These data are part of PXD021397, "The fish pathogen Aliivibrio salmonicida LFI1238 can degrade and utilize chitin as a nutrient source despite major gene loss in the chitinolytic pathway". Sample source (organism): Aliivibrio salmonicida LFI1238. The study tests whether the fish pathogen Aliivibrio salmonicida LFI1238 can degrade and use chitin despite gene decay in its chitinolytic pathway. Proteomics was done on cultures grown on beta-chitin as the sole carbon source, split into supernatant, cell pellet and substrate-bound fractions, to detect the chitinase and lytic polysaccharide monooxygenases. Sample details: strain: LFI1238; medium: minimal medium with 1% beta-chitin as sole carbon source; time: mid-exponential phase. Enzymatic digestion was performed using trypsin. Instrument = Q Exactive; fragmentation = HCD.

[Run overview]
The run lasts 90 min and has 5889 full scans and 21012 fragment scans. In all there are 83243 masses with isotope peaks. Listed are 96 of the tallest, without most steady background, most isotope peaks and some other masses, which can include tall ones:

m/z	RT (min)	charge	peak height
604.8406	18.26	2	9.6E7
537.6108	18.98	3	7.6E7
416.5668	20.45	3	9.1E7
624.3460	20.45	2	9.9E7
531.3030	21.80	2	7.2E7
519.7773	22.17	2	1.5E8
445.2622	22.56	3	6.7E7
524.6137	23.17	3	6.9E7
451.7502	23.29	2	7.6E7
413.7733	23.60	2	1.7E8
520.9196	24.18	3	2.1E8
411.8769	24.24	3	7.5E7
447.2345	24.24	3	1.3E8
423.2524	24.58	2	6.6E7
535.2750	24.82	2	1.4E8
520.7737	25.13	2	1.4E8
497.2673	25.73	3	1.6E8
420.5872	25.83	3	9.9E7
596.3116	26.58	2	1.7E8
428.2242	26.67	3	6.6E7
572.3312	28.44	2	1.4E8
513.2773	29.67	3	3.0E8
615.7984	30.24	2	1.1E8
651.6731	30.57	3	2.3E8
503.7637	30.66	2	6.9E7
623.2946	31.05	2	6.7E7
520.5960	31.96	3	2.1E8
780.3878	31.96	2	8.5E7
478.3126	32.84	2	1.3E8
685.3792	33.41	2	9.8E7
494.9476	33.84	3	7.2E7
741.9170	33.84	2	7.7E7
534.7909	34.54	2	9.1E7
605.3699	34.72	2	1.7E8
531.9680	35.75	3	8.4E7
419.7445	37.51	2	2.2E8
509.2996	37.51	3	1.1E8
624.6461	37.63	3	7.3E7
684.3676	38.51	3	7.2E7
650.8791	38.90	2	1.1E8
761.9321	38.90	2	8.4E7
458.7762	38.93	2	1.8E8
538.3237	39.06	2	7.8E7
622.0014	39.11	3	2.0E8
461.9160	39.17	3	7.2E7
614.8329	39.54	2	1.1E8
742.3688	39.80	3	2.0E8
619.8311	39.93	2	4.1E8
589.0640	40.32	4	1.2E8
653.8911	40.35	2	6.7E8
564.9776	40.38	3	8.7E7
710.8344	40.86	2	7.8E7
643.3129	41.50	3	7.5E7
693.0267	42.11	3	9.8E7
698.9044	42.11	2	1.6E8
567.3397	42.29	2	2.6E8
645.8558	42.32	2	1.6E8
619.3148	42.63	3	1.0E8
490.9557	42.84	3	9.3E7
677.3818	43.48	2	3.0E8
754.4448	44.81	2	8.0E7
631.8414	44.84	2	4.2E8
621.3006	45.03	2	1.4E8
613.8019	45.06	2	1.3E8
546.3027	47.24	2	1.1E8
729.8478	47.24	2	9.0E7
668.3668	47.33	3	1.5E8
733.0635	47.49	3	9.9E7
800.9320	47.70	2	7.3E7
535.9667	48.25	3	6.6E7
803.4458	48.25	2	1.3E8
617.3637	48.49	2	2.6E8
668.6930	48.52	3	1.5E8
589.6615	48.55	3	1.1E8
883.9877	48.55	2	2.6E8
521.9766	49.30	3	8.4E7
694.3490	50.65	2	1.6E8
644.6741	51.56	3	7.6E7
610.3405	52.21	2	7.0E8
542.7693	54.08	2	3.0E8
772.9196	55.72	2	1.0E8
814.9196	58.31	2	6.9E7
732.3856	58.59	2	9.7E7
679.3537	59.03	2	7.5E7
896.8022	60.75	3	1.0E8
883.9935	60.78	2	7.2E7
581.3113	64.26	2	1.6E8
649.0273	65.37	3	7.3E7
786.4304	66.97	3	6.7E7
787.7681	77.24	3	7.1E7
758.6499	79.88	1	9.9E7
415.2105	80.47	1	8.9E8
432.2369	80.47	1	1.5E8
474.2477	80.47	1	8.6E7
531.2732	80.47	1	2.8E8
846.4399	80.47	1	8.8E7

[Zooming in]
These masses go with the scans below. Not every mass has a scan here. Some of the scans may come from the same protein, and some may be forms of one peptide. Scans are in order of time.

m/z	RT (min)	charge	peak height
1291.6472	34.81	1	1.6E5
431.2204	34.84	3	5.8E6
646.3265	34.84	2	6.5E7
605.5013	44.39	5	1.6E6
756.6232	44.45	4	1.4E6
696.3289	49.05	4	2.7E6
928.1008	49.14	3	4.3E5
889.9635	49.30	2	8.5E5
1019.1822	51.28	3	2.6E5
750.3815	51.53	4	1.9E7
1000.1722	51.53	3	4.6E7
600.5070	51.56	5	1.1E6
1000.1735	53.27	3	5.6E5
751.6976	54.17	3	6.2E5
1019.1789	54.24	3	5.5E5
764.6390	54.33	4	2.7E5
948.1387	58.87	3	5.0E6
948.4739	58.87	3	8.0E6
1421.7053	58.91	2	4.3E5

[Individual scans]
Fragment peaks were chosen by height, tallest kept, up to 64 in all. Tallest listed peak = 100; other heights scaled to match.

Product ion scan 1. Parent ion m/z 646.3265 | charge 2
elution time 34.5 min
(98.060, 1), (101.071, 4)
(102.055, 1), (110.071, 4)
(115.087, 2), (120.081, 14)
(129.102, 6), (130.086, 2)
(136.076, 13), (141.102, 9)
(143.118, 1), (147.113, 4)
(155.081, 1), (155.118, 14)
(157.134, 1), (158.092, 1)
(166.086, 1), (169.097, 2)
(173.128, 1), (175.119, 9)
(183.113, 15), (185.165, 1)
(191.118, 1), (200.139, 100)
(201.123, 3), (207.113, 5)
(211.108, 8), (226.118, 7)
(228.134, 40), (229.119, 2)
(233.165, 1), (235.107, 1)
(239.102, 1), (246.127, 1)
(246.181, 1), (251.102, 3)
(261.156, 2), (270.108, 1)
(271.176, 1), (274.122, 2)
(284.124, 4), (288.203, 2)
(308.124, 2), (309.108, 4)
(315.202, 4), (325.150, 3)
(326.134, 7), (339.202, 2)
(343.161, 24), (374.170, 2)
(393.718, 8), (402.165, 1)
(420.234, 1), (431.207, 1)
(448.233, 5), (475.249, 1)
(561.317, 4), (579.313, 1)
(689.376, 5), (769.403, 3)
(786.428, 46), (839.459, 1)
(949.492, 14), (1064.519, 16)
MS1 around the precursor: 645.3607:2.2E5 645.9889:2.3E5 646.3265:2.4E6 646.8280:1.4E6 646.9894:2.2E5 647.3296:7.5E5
Ion assignments:
- 175.119: y1
- 288.203: y2
- 448.233: y3
- 561.317: y4
- 689.376: y5
- 786.428: y6
- 393.718: y6²⁺
- 949.492: y7
- 475.249: y7²⁺
- 1064.519: y8
- 228.134: b2
- 343.161: b3
- 158.092: y1-NH3
- 271.176: y2-NH3
- 431.207: y3-NH3
- 769.403: y6-NH3
- 211.108: b2-NH3
- 325.150: b3-H2O
- 326.134: b3-NH3
- 200.139: a2
- 201.123: internal ID-CO
- 226.118: internal PQ
- 229.119: internal ID
- 246.127: internal LC(cam)-CO
- 274.122: internal LC(cam)
- 339.202: internal PQL
- 101.071: imm Q
- 136.076: imm Y
Assignment: NIDYPQLC(cam)IR
Assignment confidence: 99%
Protein: Extracellular protein (VSAL_II0252, B6EQM9)

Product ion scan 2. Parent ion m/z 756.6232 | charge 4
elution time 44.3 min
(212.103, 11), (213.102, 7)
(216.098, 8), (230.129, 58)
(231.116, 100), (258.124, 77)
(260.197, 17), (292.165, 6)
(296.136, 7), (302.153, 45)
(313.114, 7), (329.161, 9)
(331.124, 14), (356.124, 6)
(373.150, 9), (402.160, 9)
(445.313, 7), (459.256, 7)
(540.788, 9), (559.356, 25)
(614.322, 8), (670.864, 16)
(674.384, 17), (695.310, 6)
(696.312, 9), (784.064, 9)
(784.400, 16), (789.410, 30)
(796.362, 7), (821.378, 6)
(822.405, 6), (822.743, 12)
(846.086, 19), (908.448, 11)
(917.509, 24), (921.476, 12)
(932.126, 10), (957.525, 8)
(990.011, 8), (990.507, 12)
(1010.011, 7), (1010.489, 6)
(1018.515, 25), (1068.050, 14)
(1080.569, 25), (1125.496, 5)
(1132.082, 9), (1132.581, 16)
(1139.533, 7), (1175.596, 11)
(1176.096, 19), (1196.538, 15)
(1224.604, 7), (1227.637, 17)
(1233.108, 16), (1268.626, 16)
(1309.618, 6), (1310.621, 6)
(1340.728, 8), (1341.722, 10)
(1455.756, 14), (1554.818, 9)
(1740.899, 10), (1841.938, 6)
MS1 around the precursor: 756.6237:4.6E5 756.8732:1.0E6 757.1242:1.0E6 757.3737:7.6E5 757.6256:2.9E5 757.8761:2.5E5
Ion assignments:
- 260.197: y2
- 445.313: y4
- 559.356: y5
- 674.384: y6
- 789.410: y7
- 917.509: y8
- 459.256: y8²⁺
- 1080.569: y9
- 540.788: y9²⁺
- 1227.637: y10
- 614.322: y10²⁺
- 1340.728: y11
- 670.864: y11²⁺
- 1455.756: y12
- 1554.818: y13
- 1740.899: y14
- 1841.938: y15
- 921.476: y15²⁺
- 990.011: y16²⁺
- 1018.515: y17²⁺
- 1068.050: y18²⁺
- 1132.082: y20²⁺
- 1175.596: y21²⁺
- 784.064: y21³⁺
- 1233.108: y22²⁺
- 822.405: y22³⁺
- 1268.626: y23²⁺
- 846.086: y23³⁺
- 231.116: b2
- 302.153: b3
- 1010.011: y17-NH3²⁺
- 1224.604: y22-NH3²⁺
- 216.098: internal SGA
- 230.129: internal AW-CO
- 258.124: internal AW
- 292.165: internal YK
- 296.136: internal GHT
- 329.161: internal AWA
- 331.124: internal ADSG
- 373.150: internal WAD
- 784.400: y21³⁺ M+1
- 822.743: y22³⁺ M+1
- 990.507: y16²⁺ M+1
- 1132.581: y20²⁺ M+1
- 1176.096: y21²⁺ M+1
- 1341.722: y11 M+1
Assignment: MVAWADSGAVGHTWVDLFYKDDNGKIK
Assignment confidence: 99%
Protein: Extracellular protein (VSAL_II0252, B6EQM9)

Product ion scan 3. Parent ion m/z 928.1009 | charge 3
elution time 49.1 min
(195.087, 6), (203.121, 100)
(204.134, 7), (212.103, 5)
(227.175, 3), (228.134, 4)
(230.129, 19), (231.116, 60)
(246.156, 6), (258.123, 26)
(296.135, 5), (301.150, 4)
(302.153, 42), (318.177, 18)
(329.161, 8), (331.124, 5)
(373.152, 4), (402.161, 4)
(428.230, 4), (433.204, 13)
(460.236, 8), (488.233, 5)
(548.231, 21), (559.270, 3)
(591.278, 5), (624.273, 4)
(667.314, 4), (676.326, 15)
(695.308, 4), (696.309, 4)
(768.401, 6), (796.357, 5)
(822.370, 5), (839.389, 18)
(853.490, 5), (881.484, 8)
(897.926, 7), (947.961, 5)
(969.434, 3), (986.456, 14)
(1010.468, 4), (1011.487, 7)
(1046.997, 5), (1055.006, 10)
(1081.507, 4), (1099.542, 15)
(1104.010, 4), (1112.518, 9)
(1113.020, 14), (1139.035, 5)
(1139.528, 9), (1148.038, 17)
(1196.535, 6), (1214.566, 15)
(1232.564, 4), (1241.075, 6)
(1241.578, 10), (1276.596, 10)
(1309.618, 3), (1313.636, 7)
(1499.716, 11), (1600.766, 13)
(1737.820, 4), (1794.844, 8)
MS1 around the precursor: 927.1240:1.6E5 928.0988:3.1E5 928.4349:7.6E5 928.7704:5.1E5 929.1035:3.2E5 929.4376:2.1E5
Relative to scan 2, this peptide measures about 241.18 Da lighter. Recurring here: scan 2's b2 and b3. Shifted by that mass: that scan's y4 to 204.134 (y2 here), y5 to 318.177 (y3 here), y6 to 433.204 (y4 here), y7 to 548.231 (y5 here), y8 to 676.326 (y6 here).
Ion assignments:
- 204.134: y2
- 318.177: y3
- 433.204: y4
- 548.231: y5
- 676.326: y6
- 839.389: y7
- 986.456: y8
- 1099.542: y9
- 1214.566: y10
- 1313.636: y11
- 1499.716: y12
- 1600.766: y13
- 1737.820: y14
- 1794.844: y15
- 897.926: y15²⁺
- 1011.487: y18²⁺
- 1055.006: y19²⁺
- 1112.518: y20²⁺
- 1148.038: y21²⁺
- 1241.075: y22²⁺
- 1276.596: y23²⁺
- 231.116: b2
- 302.153: b3
- 488.233: b4
- 559.270: b5
- 301.150: y3-NH3
- 822.370: y7-NH3
- 969.434: y8-NH3
- 1104.010: y20-NH3²⁺
- 1139.035: y21-H2O²⁺
- 1139.528: y21-NH3²⁺
- 1232.564: y22-NH3²⁺
- 203.121: a2
- 460.236: a4
- 195.087: internal GH
- 228.134: internal GAV
- 230.129: internal AW-CO
- 258.123: internal AW
- 296.135: internal GHT
- 329.161: internal AWA
- 331.124: internal ADSG
- 373.152: internal WAD
- 428.230: internal VAWA
- 1113.020: y20²⁺ M+1
- 1241.578: y22²⁺ M+1
Assignment: MVAWADSGAVGHTWVDLFYKDDNGK
Assignment confidence: 99%
Protein: Extracellular protein (VSAL_II0252, B6EQM9)

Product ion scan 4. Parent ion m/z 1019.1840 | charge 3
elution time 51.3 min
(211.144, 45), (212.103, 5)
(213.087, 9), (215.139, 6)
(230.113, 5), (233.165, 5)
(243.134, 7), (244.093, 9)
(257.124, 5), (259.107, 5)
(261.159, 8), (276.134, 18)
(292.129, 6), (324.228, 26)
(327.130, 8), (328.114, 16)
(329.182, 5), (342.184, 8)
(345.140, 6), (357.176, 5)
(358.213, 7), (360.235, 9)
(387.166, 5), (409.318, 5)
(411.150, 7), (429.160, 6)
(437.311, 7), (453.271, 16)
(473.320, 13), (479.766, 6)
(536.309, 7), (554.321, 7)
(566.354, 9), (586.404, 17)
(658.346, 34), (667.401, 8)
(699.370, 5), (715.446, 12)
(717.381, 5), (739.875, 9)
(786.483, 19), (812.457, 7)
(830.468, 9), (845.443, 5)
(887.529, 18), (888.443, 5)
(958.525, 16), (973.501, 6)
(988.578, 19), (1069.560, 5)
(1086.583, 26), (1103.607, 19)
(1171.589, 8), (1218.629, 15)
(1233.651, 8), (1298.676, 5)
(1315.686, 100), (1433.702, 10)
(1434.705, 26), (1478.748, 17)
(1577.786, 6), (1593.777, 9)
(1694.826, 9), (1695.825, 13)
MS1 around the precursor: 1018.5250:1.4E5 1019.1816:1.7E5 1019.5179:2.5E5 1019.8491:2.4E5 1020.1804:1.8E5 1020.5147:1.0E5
Ion assignments:
- 360.235: y2
- 473.320: y3
- 586.404: y4
- 715.446: y5
- 786.483: y6
- 887.529: y7
- 988.578: y8
- 1103.607: y9
- 1218.629: y10
- 1315.686: y11
- 658.346: y11²⁺
- 1478.748: y12
- 739.875: y12²⁺
- 1593.777: y13
- 1694.826: y14
- 211.144: b2
- 324.228: b3
- 437.311: b4
- 566.354: b5
- 667.401: b6
- 830.468: b7
- 958.525: b8
- 1086.583: b9
- 1233.651: b10
- 1577.786: b13
- 812.457: b7-H2O
- 1069.560: b9-NH3
- 409.318: a4
- 212.103: internal QT-H2O
- 213.087: internal PD
- 215.139: internal LE-CO
- 230.113: internal QT
- 243.134: internal LE
- 257.124: internal QQ
- 276.134: internal QF
- 292.129: internal YQ
- 327.130: internal QTD-H2O
- 328.114: internal PDD
- 345.140: internal QTD
- 429.160: internal PDDT
- 453.271: internal PLLE
- 554.321: internal PLLET
- 717.381: internal PLLETY
- 1695.825: y14 M+1
Assignment: IPLLETYQQFQTDYPDDTTAELLK(cam)R
Assignment confidence: 70%
Other possibilities: anything else 30%
Protein: Extracellular protein (VSAL_II0252, B6EQM9), if the peptide is right

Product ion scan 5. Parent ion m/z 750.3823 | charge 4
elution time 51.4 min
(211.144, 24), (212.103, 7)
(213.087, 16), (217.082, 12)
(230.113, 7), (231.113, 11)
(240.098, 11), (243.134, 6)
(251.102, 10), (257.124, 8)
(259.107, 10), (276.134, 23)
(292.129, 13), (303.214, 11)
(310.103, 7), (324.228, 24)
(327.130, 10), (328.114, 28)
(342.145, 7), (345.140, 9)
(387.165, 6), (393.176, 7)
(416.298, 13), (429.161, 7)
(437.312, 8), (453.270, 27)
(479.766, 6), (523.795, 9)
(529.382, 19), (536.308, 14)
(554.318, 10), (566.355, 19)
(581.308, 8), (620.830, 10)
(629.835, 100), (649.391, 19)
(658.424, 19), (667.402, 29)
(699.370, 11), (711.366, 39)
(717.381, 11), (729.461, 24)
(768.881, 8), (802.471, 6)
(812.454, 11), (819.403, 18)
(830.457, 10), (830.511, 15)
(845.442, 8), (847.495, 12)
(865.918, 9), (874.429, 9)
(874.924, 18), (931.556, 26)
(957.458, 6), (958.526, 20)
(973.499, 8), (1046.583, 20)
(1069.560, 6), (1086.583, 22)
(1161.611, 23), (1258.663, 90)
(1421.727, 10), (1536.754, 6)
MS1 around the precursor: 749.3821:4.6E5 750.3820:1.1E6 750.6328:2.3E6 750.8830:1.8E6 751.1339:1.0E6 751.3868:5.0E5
Ion assignments:
- 303.214: y2
- 416.298: y3
- 529.382: y4
- 658.424: y5
- 729.461: y6
- 830.511: y7
- 931.556: y8
- 1046.583: y9
- 523.795: y9²⁺
- 1161.611: y10
- 581.308: y10²⁺
- 1258.663: y11
- 629.835: y11²⁺
- 1421.727: y12
- 711.366: y12²⁺
- 1536.754: y13
- 768.881: y13²⁺
- 819.403: y14²⁺
- 211.144: b2
- 324.228: b3
- 437.312: b4
- 566.355: b5
- 667.402: b6
- 958.526: b8
- 1086.583: b9
- 620.830: y11-H2O²⁺
- 874.429: y15-H2O²⁺
- 874.924: y15-NH3²⁺
- 649.391: b6-H2O
- 812.454: b7-H2O
- 1069.560: b9-NH3
- 212.103: internal QT-H2O
- 213.087: internal PD
- 217.082: internal TD
- 230.113: internal QT
- 243.134: internal LE
- 257.124: internal QQ
- 276.134: internal QF
- 292.129: internal YQ
- 327.130: internal QTD-H2O
- 328.114: internal PDD
- 345.140: internal QTD
- 393.176: internal TYQ
- 429.161: internal PDDT
- 453.270: internal PLLE
- 554.318: internal PLLET
- 717.381: internal PLLETY
Assignment: IPLLETYQQFQTDYPDDTTAELLKR
Assignment confidence: 98%
Protein: Extracellular protein (VSAL_II0252, B6EQM9)

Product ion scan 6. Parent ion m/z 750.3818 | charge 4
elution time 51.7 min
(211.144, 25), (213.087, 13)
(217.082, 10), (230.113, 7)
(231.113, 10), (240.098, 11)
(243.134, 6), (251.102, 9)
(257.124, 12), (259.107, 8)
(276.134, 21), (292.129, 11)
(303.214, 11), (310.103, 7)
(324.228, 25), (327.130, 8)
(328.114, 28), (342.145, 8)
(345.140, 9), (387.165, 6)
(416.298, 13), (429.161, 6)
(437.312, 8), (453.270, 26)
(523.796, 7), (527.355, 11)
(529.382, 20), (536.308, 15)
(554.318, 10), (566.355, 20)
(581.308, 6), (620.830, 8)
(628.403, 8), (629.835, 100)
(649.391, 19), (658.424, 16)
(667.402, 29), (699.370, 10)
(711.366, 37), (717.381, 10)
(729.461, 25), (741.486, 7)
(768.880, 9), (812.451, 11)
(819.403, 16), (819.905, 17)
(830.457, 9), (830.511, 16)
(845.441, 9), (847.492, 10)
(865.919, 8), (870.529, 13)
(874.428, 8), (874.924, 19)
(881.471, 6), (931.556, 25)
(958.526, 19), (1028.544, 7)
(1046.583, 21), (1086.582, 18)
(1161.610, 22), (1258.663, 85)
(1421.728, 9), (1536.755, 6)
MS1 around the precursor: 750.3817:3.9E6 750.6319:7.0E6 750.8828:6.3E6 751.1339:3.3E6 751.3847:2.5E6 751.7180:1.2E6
The same precursor as scan 5 and at about the same time. The peaks in common include scan 5's y10²⁺, y11, y11²⁺, y12, y12²⁺, y13, y13²⁺ and y14²⁺.
Ion assignments:
- 303.214: y2
- 416.298: y3
- 529.382: y4
- 658.424: y5
- 729.461: y6
- 830.511: y7
- 931.556: y8
- 1046.583: y9
- 523.796: y9²⁺
- 1161.610: y10
- 581.308: y10²⁺
- 1258.663: y11
- 629.835: y11²⁺
- 1421.728: y12
- 711.366: y12²⁺
- 1536.755: y13
- 768.880: y13²⁺
- 819.403: y14²⁺
- 211.144: b2
- 324.228: b3
- 437.312: b4
- 566.355: b5
- 667.402: b6
- 958.526: b8
- 1086.582: b9
- 620.830: y11-H2O²⁺
- 874.428: y15-H2O²⁺
- 874.924: y15-NH3²⁺
- 649.391: b6-H2O
- 812.451: b7-H2O
- 213.087: internal PD
- 217.082: internal TD
- 230.113: internal QT
- 243.134: internal LE
- 257.124: internal QQ
- 276.134: internal QF
- 292.129: internal YQ
- 327.130: internal QTD-H2O
- 328.114: internal PDD
- 345.140: internal QTD
- 429.161: internal PDDT
- 453.270: internal PLLE
- 554.318: internal PLLET
- 717.381: internal PLLETY
- 819.905: y14²⁺ M+1
Assignment: IPLLETYQQFQTDYPDDTTAELLKR
Assignment confidence: 98%
Protein: Extracellular protein (VSAL_II0252, B6EQM9)

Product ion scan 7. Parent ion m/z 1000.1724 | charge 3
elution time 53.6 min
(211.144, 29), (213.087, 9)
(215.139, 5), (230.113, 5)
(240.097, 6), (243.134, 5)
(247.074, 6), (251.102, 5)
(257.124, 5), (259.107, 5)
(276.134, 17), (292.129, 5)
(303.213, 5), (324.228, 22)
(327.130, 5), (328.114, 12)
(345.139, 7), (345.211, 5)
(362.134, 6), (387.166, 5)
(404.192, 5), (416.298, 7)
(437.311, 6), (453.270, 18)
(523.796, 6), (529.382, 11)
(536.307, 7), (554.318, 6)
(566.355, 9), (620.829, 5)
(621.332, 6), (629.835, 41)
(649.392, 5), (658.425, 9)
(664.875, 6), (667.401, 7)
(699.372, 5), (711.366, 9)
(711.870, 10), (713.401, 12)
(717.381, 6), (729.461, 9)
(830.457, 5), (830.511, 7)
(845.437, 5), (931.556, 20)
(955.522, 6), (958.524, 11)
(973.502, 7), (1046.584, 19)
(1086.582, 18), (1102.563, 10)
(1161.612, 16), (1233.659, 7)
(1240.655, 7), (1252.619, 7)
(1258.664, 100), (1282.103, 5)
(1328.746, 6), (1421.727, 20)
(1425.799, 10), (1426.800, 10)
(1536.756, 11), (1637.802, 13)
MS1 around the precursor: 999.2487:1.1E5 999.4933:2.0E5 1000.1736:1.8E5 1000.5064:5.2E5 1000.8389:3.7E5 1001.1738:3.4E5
The same neutral mass as scan 6, in a different charge state, but 2 min later. Recurring here: scan 6's y9, y9²⁺, y10, y11, y11²⁺, y12, y12²⁺ and y13.
Ion assignments:
- 303.213: y2
- 416.298: y3
- 529.382: y4
- 658.425: y5
- 729.461: y6
- 830.511: y7
- 931.556: y8
- 1046.584: y9
- 523.796: y9²⁺
- 1161.612: y10
- 1258.664: y11
- 629.835: y11²⁺
- 1421.727: y12
- 711.366: y12²⁺
- 1536.756: y13
- 1637.802: y14
- 211.144: b2
- 324.228: b3
- 437.311: b4
- 566.355: b5
- 667.401: b6
- 958.524: b8
- 1086.582: b9
- 1233.659: b10
- 1240.655: y11-H2O
- 620.829: y11-H2O²⁺
- 649.392: b6-H2O
- 213.087: internal PD
- 215.139: internal LE-CO
- 230.113: internal QT
- 243.134: internal LE
- 257.124: internal QQ
- 276.134: internal QF
- 292.129: internal YQ
- 327.130: internal QTD-H2O
- 328.114: internal PDD
- 345.139: internal QTD
- 404.192: internal QQF
- 453.270: internal PLLE
- 554.318: internal PLLET
- 717.381: internal PLLETY
- 621.332: y11-H2O²⁺ M+1
- 711.870: y12²⁺ M+1
Assignment: IPLLETYQQFQTDYPDDTTAELLKR
Assignment confidence: 98%
Protein: Extracellular protein (VSAL_II0252, B6EQM9)

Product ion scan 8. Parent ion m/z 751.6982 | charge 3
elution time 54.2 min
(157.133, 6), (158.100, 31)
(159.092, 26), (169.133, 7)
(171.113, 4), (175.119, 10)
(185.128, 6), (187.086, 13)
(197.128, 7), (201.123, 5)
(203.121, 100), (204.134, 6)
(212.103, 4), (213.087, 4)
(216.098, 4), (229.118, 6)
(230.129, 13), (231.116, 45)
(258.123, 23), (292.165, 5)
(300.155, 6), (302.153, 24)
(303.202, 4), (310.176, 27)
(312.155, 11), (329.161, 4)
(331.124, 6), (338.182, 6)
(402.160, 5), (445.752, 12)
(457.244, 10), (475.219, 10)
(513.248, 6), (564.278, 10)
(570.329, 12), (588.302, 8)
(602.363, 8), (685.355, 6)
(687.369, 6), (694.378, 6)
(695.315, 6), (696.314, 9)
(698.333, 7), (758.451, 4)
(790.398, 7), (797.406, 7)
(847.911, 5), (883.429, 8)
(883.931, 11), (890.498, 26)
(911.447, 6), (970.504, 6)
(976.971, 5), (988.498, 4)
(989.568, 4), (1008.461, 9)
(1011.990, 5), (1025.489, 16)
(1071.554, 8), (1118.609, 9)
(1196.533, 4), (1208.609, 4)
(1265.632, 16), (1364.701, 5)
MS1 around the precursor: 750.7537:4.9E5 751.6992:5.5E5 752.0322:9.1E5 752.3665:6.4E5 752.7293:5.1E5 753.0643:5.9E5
Compared with scan 3, the neutral mass is about 529.21 Da lighter. Recurring here: that scan's b2 and b3. Moved by the same mass: scan 3's y7 to 310.176 (y2 here), y8 to 457.244 (y3 here), y9 to 570.329 (y4 here), y10 to 685.355 (y5 here), y12 to 970.504 (y7 here).
Ion assignments:
- 310.176: y2
- 457.244: y3
- 570.329: y4
- 685.355: y5
- 970.504: y7
- 1071.554: y8
- 1208.609: y9
- 1265.632: y10
- 1364.701: y11
- 790.398: y14²⁺
- 847.911: y15²⁺
- 883.429: y16²⁺
- 1011.990: y18²⁺
- 231.116: b2
- 302.153: b3
- 292.165: y2-H2O
- 203.121: a2
- 171.113: internal VA
- 201.123: internal DL-CO
- 216.098: internal SGA
- 229.118: internal DL
- 230.129: internal AW-CO
- 258.123: internal AW
- 329.161: internal AWA
- 331.124: internal ADSG
- 159.092: imm W
- 883.931: y16²⁺ M+1
Assignment: MVAWADSGAVGHTWVDLFYK
Assignment confidence: 99%
Protein: Extracellular protein (VSAL_II0252, B6EQM9)

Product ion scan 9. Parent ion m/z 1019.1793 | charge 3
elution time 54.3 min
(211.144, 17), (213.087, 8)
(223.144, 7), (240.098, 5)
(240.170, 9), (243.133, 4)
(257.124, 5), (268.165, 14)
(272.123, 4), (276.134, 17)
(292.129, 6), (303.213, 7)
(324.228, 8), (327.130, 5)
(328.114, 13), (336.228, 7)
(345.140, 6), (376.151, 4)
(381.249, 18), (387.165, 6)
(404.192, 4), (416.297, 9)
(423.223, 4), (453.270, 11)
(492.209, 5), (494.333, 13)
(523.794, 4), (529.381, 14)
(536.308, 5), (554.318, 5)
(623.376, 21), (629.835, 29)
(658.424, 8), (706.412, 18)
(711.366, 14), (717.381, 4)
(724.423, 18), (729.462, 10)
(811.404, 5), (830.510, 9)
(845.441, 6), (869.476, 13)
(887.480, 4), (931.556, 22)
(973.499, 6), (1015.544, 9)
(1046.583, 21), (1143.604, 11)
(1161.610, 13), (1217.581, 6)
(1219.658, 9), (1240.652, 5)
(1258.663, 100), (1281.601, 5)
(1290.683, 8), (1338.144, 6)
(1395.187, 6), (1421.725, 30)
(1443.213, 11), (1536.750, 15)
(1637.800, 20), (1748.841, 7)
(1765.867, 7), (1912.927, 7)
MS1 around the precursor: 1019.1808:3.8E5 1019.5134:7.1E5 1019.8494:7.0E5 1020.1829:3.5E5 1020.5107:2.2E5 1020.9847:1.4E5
Against scan 5, the neutral mass is about 57.02 Da heavier. The peaks in common include scan 5's y9, y9²⁺, y10, y11, y11²⁺, y12, y12²⁺ and y13. Shifted by that mass: scan 5's b2 to 268.165, b3 to 381.249, b4 to 494.333, b5 to 623.376, b6 to 724.423.
Ion assignments:
- 303.213: y2
- 416.297: y3
- 529.381: y4
- 658.424: y5
- 729.462: y6
- 830.510: y7
- 931.556: y8
- 1046.583: y9
- 523.794: y9²⁺
- 1161.610: y10
- 1258.663: y11
- 629.835: y11²⁺
- 1421.725: y12
- 711.366: y12²⁺
- 1536.750: y13
- 1637.800: y14
- 1765.867: y15
- 1912.927: y16
- 1281.601: y21²⁺
- 1338.144: y22²⁺
- 1443.213: y24²⁺
- 268.165: b2
- 381.249: b3
- 494.333: b4
- 623.376: b5
- 724.423: b6
- 887.480: b7
- 1015.544: b8
- 1143.604: b9
- 1290.683: b10
- 1240.652: y11-H2O
- 1748.841: y15-NH3
- 706.412: b6-H2O
- 869.476: b7-H2O
- 240.170: a2
- 211.144: internal PL
- 213.087: internal PD
- 243.133: internal LE
- 257.124: internal QQ
- 276.134: internal QF
- 292.129: internal YQ
- 324.228: internal PLL
- 327.130: internal QTD-H2O
- 328.114: internal PDD
- 345.140: internal QTD
- 376.151: internal DYP
- 404.192: internal QQF
- 453.270: internal PLLE
- 492.209: internal FQTD
- 554.318: internal PLLET
- 717.381: internal PLLETY
Assignment: (cam)-IPLLETYQQFQTDYPDDTTAELLKR
Assignment confidence: 90%
Protein: Extracellular protein (VSAL_II0252, B6EQM9)

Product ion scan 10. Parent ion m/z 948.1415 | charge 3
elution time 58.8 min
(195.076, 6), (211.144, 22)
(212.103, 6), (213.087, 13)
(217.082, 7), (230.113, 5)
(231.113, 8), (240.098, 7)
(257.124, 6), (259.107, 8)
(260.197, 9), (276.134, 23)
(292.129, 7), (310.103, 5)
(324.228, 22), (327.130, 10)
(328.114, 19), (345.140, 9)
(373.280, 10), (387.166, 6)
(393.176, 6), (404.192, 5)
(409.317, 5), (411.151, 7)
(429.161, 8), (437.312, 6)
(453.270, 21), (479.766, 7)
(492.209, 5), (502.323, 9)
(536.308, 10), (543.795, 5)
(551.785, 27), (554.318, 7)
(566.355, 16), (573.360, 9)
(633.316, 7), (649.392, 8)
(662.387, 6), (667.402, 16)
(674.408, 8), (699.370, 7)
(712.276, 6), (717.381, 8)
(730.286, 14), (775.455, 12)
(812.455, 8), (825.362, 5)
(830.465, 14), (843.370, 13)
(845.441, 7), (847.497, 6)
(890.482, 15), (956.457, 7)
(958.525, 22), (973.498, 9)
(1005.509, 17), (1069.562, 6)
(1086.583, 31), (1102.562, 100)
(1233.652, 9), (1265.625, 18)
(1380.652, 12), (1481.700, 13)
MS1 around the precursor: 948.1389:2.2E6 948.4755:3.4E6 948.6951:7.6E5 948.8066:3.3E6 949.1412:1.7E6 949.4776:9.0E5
Against scan 7, this peptide measures about 156.09 Da lighter. The peaks in common include scan 7's b2, b3, b4, b5, b6, b8, b9 and b10. Moved by the same mass: scan 7's y4 to 373.280 (y3 here), y5 to 502.323 (y4 here), y6 to 573.360 (y5 here), y7 to 674.408 (y6 here), y8 to 775.455 (y7 here).
Ion assignments:
- 260.197: y2
- 373.280: y3
- 502.323: y4
- 573.360: y5
- 674.408: y6
- 775.455: y7
- 890.482: y8
- 1005.509: y9
- 1102.562: y10
- 551.785: y10²⁺
- 1265.625: y11
- 633.316: y11²⁺
- 1380.652: y12
- 1481.700: y13
- 211.144: b2
- 324.228: b3
- 437.312: b4
- 566.355: b5
- 667.402: b6
- 830.465: b7
- 958.525: b8
- 1086.583: b9
- 1233.652: b10
- 649.392: b6-H2O
- 812.455: b7-H2O
- 1069.562: b9-NH3
- 409.317: a4
- 212.103: internal QT-H2O
- 213.087: internal PD
- 217.082: internal TD
- 230.113: internal QT
- 257.124: internal QQ
- 276.134: internal QF
- 292.129: internal YQ
- 327.130: internal QTD-H2O
- 328.114: internal PDD
- 345.140: internal QTD
- 393.176: internal TYQ
- 404.192: internal QQF
- 429.161: internal PDDT
- 453.270: internal PLLE
- 492.209: internal FQTD
- 554.318: internal PLLET
- 717.381: internal PLLETY
Assignment: IPLLETYQQFQTDYPDDTTAELLK
Assignment confidence: 98%
Protein: Extracellular protein (VSAL_II0252, B6EQM9)

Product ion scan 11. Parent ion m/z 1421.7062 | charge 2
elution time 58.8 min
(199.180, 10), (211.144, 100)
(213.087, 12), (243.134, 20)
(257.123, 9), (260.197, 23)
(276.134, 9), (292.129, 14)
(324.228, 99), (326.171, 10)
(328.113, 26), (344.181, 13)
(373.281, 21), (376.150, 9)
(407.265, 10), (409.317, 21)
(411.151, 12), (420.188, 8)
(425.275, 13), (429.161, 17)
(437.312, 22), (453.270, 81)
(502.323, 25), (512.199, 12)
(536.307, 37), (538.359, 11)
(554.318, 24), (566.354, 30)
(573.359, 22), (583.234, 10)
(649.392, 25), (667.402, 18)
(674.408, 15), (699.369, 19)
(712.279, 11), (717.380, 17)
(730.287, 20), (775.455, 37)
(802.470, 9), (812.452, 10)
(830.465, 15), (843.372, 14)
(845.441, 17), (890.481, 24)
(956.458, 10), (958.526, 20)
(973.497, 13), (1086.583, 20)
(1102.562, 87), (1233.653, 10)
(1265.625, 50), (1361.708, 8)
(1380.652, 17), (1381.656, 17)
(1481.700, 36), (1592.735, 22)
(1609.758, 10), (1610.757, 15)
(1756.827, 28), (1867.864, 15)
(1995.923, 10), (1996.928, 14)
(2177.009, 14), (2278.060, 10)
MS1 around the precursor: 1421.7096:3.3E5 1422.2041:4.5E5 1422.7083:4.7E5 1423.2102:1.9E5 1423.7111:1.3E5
Same neutral mass as scan 10, in a different charge state and at about the same time. The peaks in common include scan 10's y5, y6, y7, y8, y10, y11, y12 and y13.
Ion assignments:
- 260.197: y2
- 373.281: y3
- 502.323: y4
- 573.359: y5
- 674.408: y6
- 775.455: y7
- 890.481: y8
- 1102.562: y10
- 1265.625: y11
- 1380.652: y12
- 1481.700: y13
- 1609.758: y14
- 1756.827: y15
- 211.144: b2
- 324.228: b3
- 437.312: b4
- 566.354: b5
- 667.402: b6
- 830.465: b7
- 958.526: b8
- 1086.583: b9
- 1233.653: b10
- 1361.708: b11
- 1592.735: y14-NH3
- 1867.864: y16-NH3
- 1995.923: y17-NH3
- 649.392: b6-H2O
- 812.452: b7-H2O
- 409.317: a4
- 538.359: a5
- 802.470: a7
- 213.087: internal PD
- 243.134: internal LE
- 257.123: internal QQ
- 276.134: internal QF
- 292.129: internal YQ
- 326.171: internal LET-H2O
- 328.113: internal PDD
- 344.181: internal LET
- 376.150: internal DYP
- 420.188: internal YQQ
- 429.161: internal PDDT
- 453.270: internal PLLE
- 554.318: internal PLLET
- 717.380: internal PLLETY
- 1381.656: y12 M+1
- 1610.757: y14 M+1
- 1996.928: y17-NH3 M+1
Assignment: IPLLETYQQFQTDYPDDTTAELLK
Assignment confidence: 99%
Protein: Extracellular protein (VSAL_II0252, B6EQM9)

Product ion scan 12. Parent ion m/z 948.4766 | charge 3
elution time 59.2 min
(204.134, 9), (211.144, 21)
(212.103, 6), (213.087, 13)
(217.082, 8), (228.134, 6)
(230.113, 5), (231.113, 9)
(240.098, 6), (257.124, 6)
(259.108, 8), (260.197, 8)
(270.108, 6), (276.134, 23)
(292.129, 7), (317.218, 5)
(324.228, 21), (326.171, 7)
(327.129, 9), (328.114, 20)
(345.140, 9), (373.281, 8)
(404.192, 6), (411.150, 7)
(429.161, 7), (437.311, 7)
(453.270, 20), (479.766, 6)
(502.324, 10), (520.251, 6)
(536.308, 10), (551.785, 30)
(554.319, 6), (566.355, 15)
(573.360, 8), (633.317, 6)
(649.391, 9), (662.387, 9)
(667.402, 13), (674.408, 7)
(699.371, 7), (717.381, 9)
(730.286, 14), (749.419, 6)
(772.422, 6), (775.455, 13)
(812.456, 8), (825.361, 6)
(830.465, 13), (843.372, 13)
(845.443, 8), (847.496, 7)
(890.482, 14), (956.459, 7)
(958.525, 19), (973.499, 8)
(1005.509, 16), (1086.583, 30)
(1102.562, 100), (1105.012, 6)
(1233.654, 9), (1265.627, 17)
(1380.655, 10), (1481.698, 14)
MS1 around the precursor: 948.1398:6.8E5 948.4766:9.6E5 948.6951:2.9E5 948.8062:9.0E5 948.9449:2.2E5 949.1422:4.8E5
Ion assignments:
- 260.197: y2
- 373.281: y3
- 502.324: y4
- 573.360: y5
- 674.408: y6
- 775.455: y7
- 890.482: y8
- 1005.509: y9
- 1102.562: y10
- 551.785: y10²⁺
- 1265.627: y11
- 633.317: y11²⁺
- 1380.655: y12
- 1481.698: y13
- 211.144: b2
- 324.228: b3
- 437.311: b4
- 566.355: b5
- 667.402: b6
- 830.465: b7
- 958.525: b8
- 1086.583: b9
- 1233.654: b10
- 649.391: b6-H2O
- 812.456: b7-H2O
- 212.103: internal QT-H2O
- 213.087: internal PD
- 217.082: internal TD
- 230.113: internal QT
- 257.124: internal QQ
- 276.134: internal QF
- 292.129: internal YQ
- 327.129: internal QTD-H2O
- 328.114: internal PDD
- 345.140: internal QTD
- 404.192: internal QQF
- 429.161: internal PDDT
- 453.270: internal PLLE
- 554.319: internal PLLET
- 717.381: internal PLLETY
Assignment: IPLLETYQQFQTDYPDDTTAELLK isolated at M+1
Assignment confidence: 98%
Protein: Extracellular protein (VSAL_II0252, B6EQM9)

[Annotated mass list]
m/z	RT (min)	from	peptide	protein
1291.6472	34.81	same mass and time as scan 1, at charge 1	NIDYPQLC(cam)IR	Extracellular protein (B6EQM9)
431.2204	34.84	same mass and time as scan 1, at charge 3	NIDYPQLC(cam)IR	Extracellular protein (B6EQM9)
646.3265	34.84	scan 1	NIDYPQLC(cam)IR	Extracellular protein (B6EQM9)
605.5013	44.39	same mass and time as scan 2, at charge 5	MVAWADSGAVGHTWVDLFYKDDNGKIK	Extracellular protein (B6EQM9)
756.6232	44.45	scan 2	MVAWADSGAVGHTWVDLFYKDDNGKIK	Extracellular protein (B6EQM9)
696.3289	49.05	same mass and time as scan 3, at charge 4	MVAWADSGAVGHTWVDLFYKDDNGK	Extracellular protein (B6EQM9)
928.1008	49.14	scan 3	MVAWADSGAVGHTWVDLFYKDDNGK	Extracellular protein (B6EQM9)
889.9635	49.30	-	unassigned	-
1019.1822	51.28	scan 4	IPLLETYQQFQTDYPDDTTAELLK(cam)R (uncertain)	Extracellular protein (B6EQM9), if the peptide is right
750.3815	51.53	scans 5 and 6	IPLLETYQQFQTDYPDDTTAELLKR	Extracellular protein (B6EQM9)
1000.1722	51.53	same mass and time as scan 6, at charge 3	IPLLETYQQFQTDYPDDTTAELLKR	Extracellular protein (B6EQM9)
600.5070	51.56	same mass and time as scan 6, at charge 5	IPLLETYQQFQTDYPDDTTAELLKR	Extracellular protein (B6EQM9)
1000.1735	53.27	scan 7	IPLLETYQQFQTDYPDDTTAELLKR	Extracellular protein (B6EQM9)
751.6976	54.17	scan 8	MVAWADSGAVGHTWVDLFYK	Extracellular protein (B6EQM9)
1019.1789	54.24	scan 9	(cam)-IPLLETYQQFQTDYPDDTTAELLKR	Extracellular protein (B6EQM9)
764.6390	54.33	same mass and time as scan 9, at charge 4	(cam)-IPLLETYQQFQTDYPDDTTAELLKR	Extracellular protein (B6EQM9)
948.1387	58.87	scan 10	IPLLETYQQFQTDYPDDTTAELLK	Extracellular protein (B6EQM9)
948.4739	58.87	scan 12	IPLLETYQQFQTDYPDDTTAELLK isolated at M+1	Extracellular protein (B6EQM9)
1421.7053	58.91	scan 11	IPLLETYQQFQTDYPDDTTAELLK	Extracellular protein (B6EQM9)

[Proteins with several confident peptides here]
- Scans 1, 2, 3, 5, 6, 7, 8, 9, 10, 11 and 12: 6 peptides of Extracellular protein (VSAL_II0252, B6EQM9). These scans cover residues 39-48 and 56-107 of its 434 residues. Scan 4 may belong here too.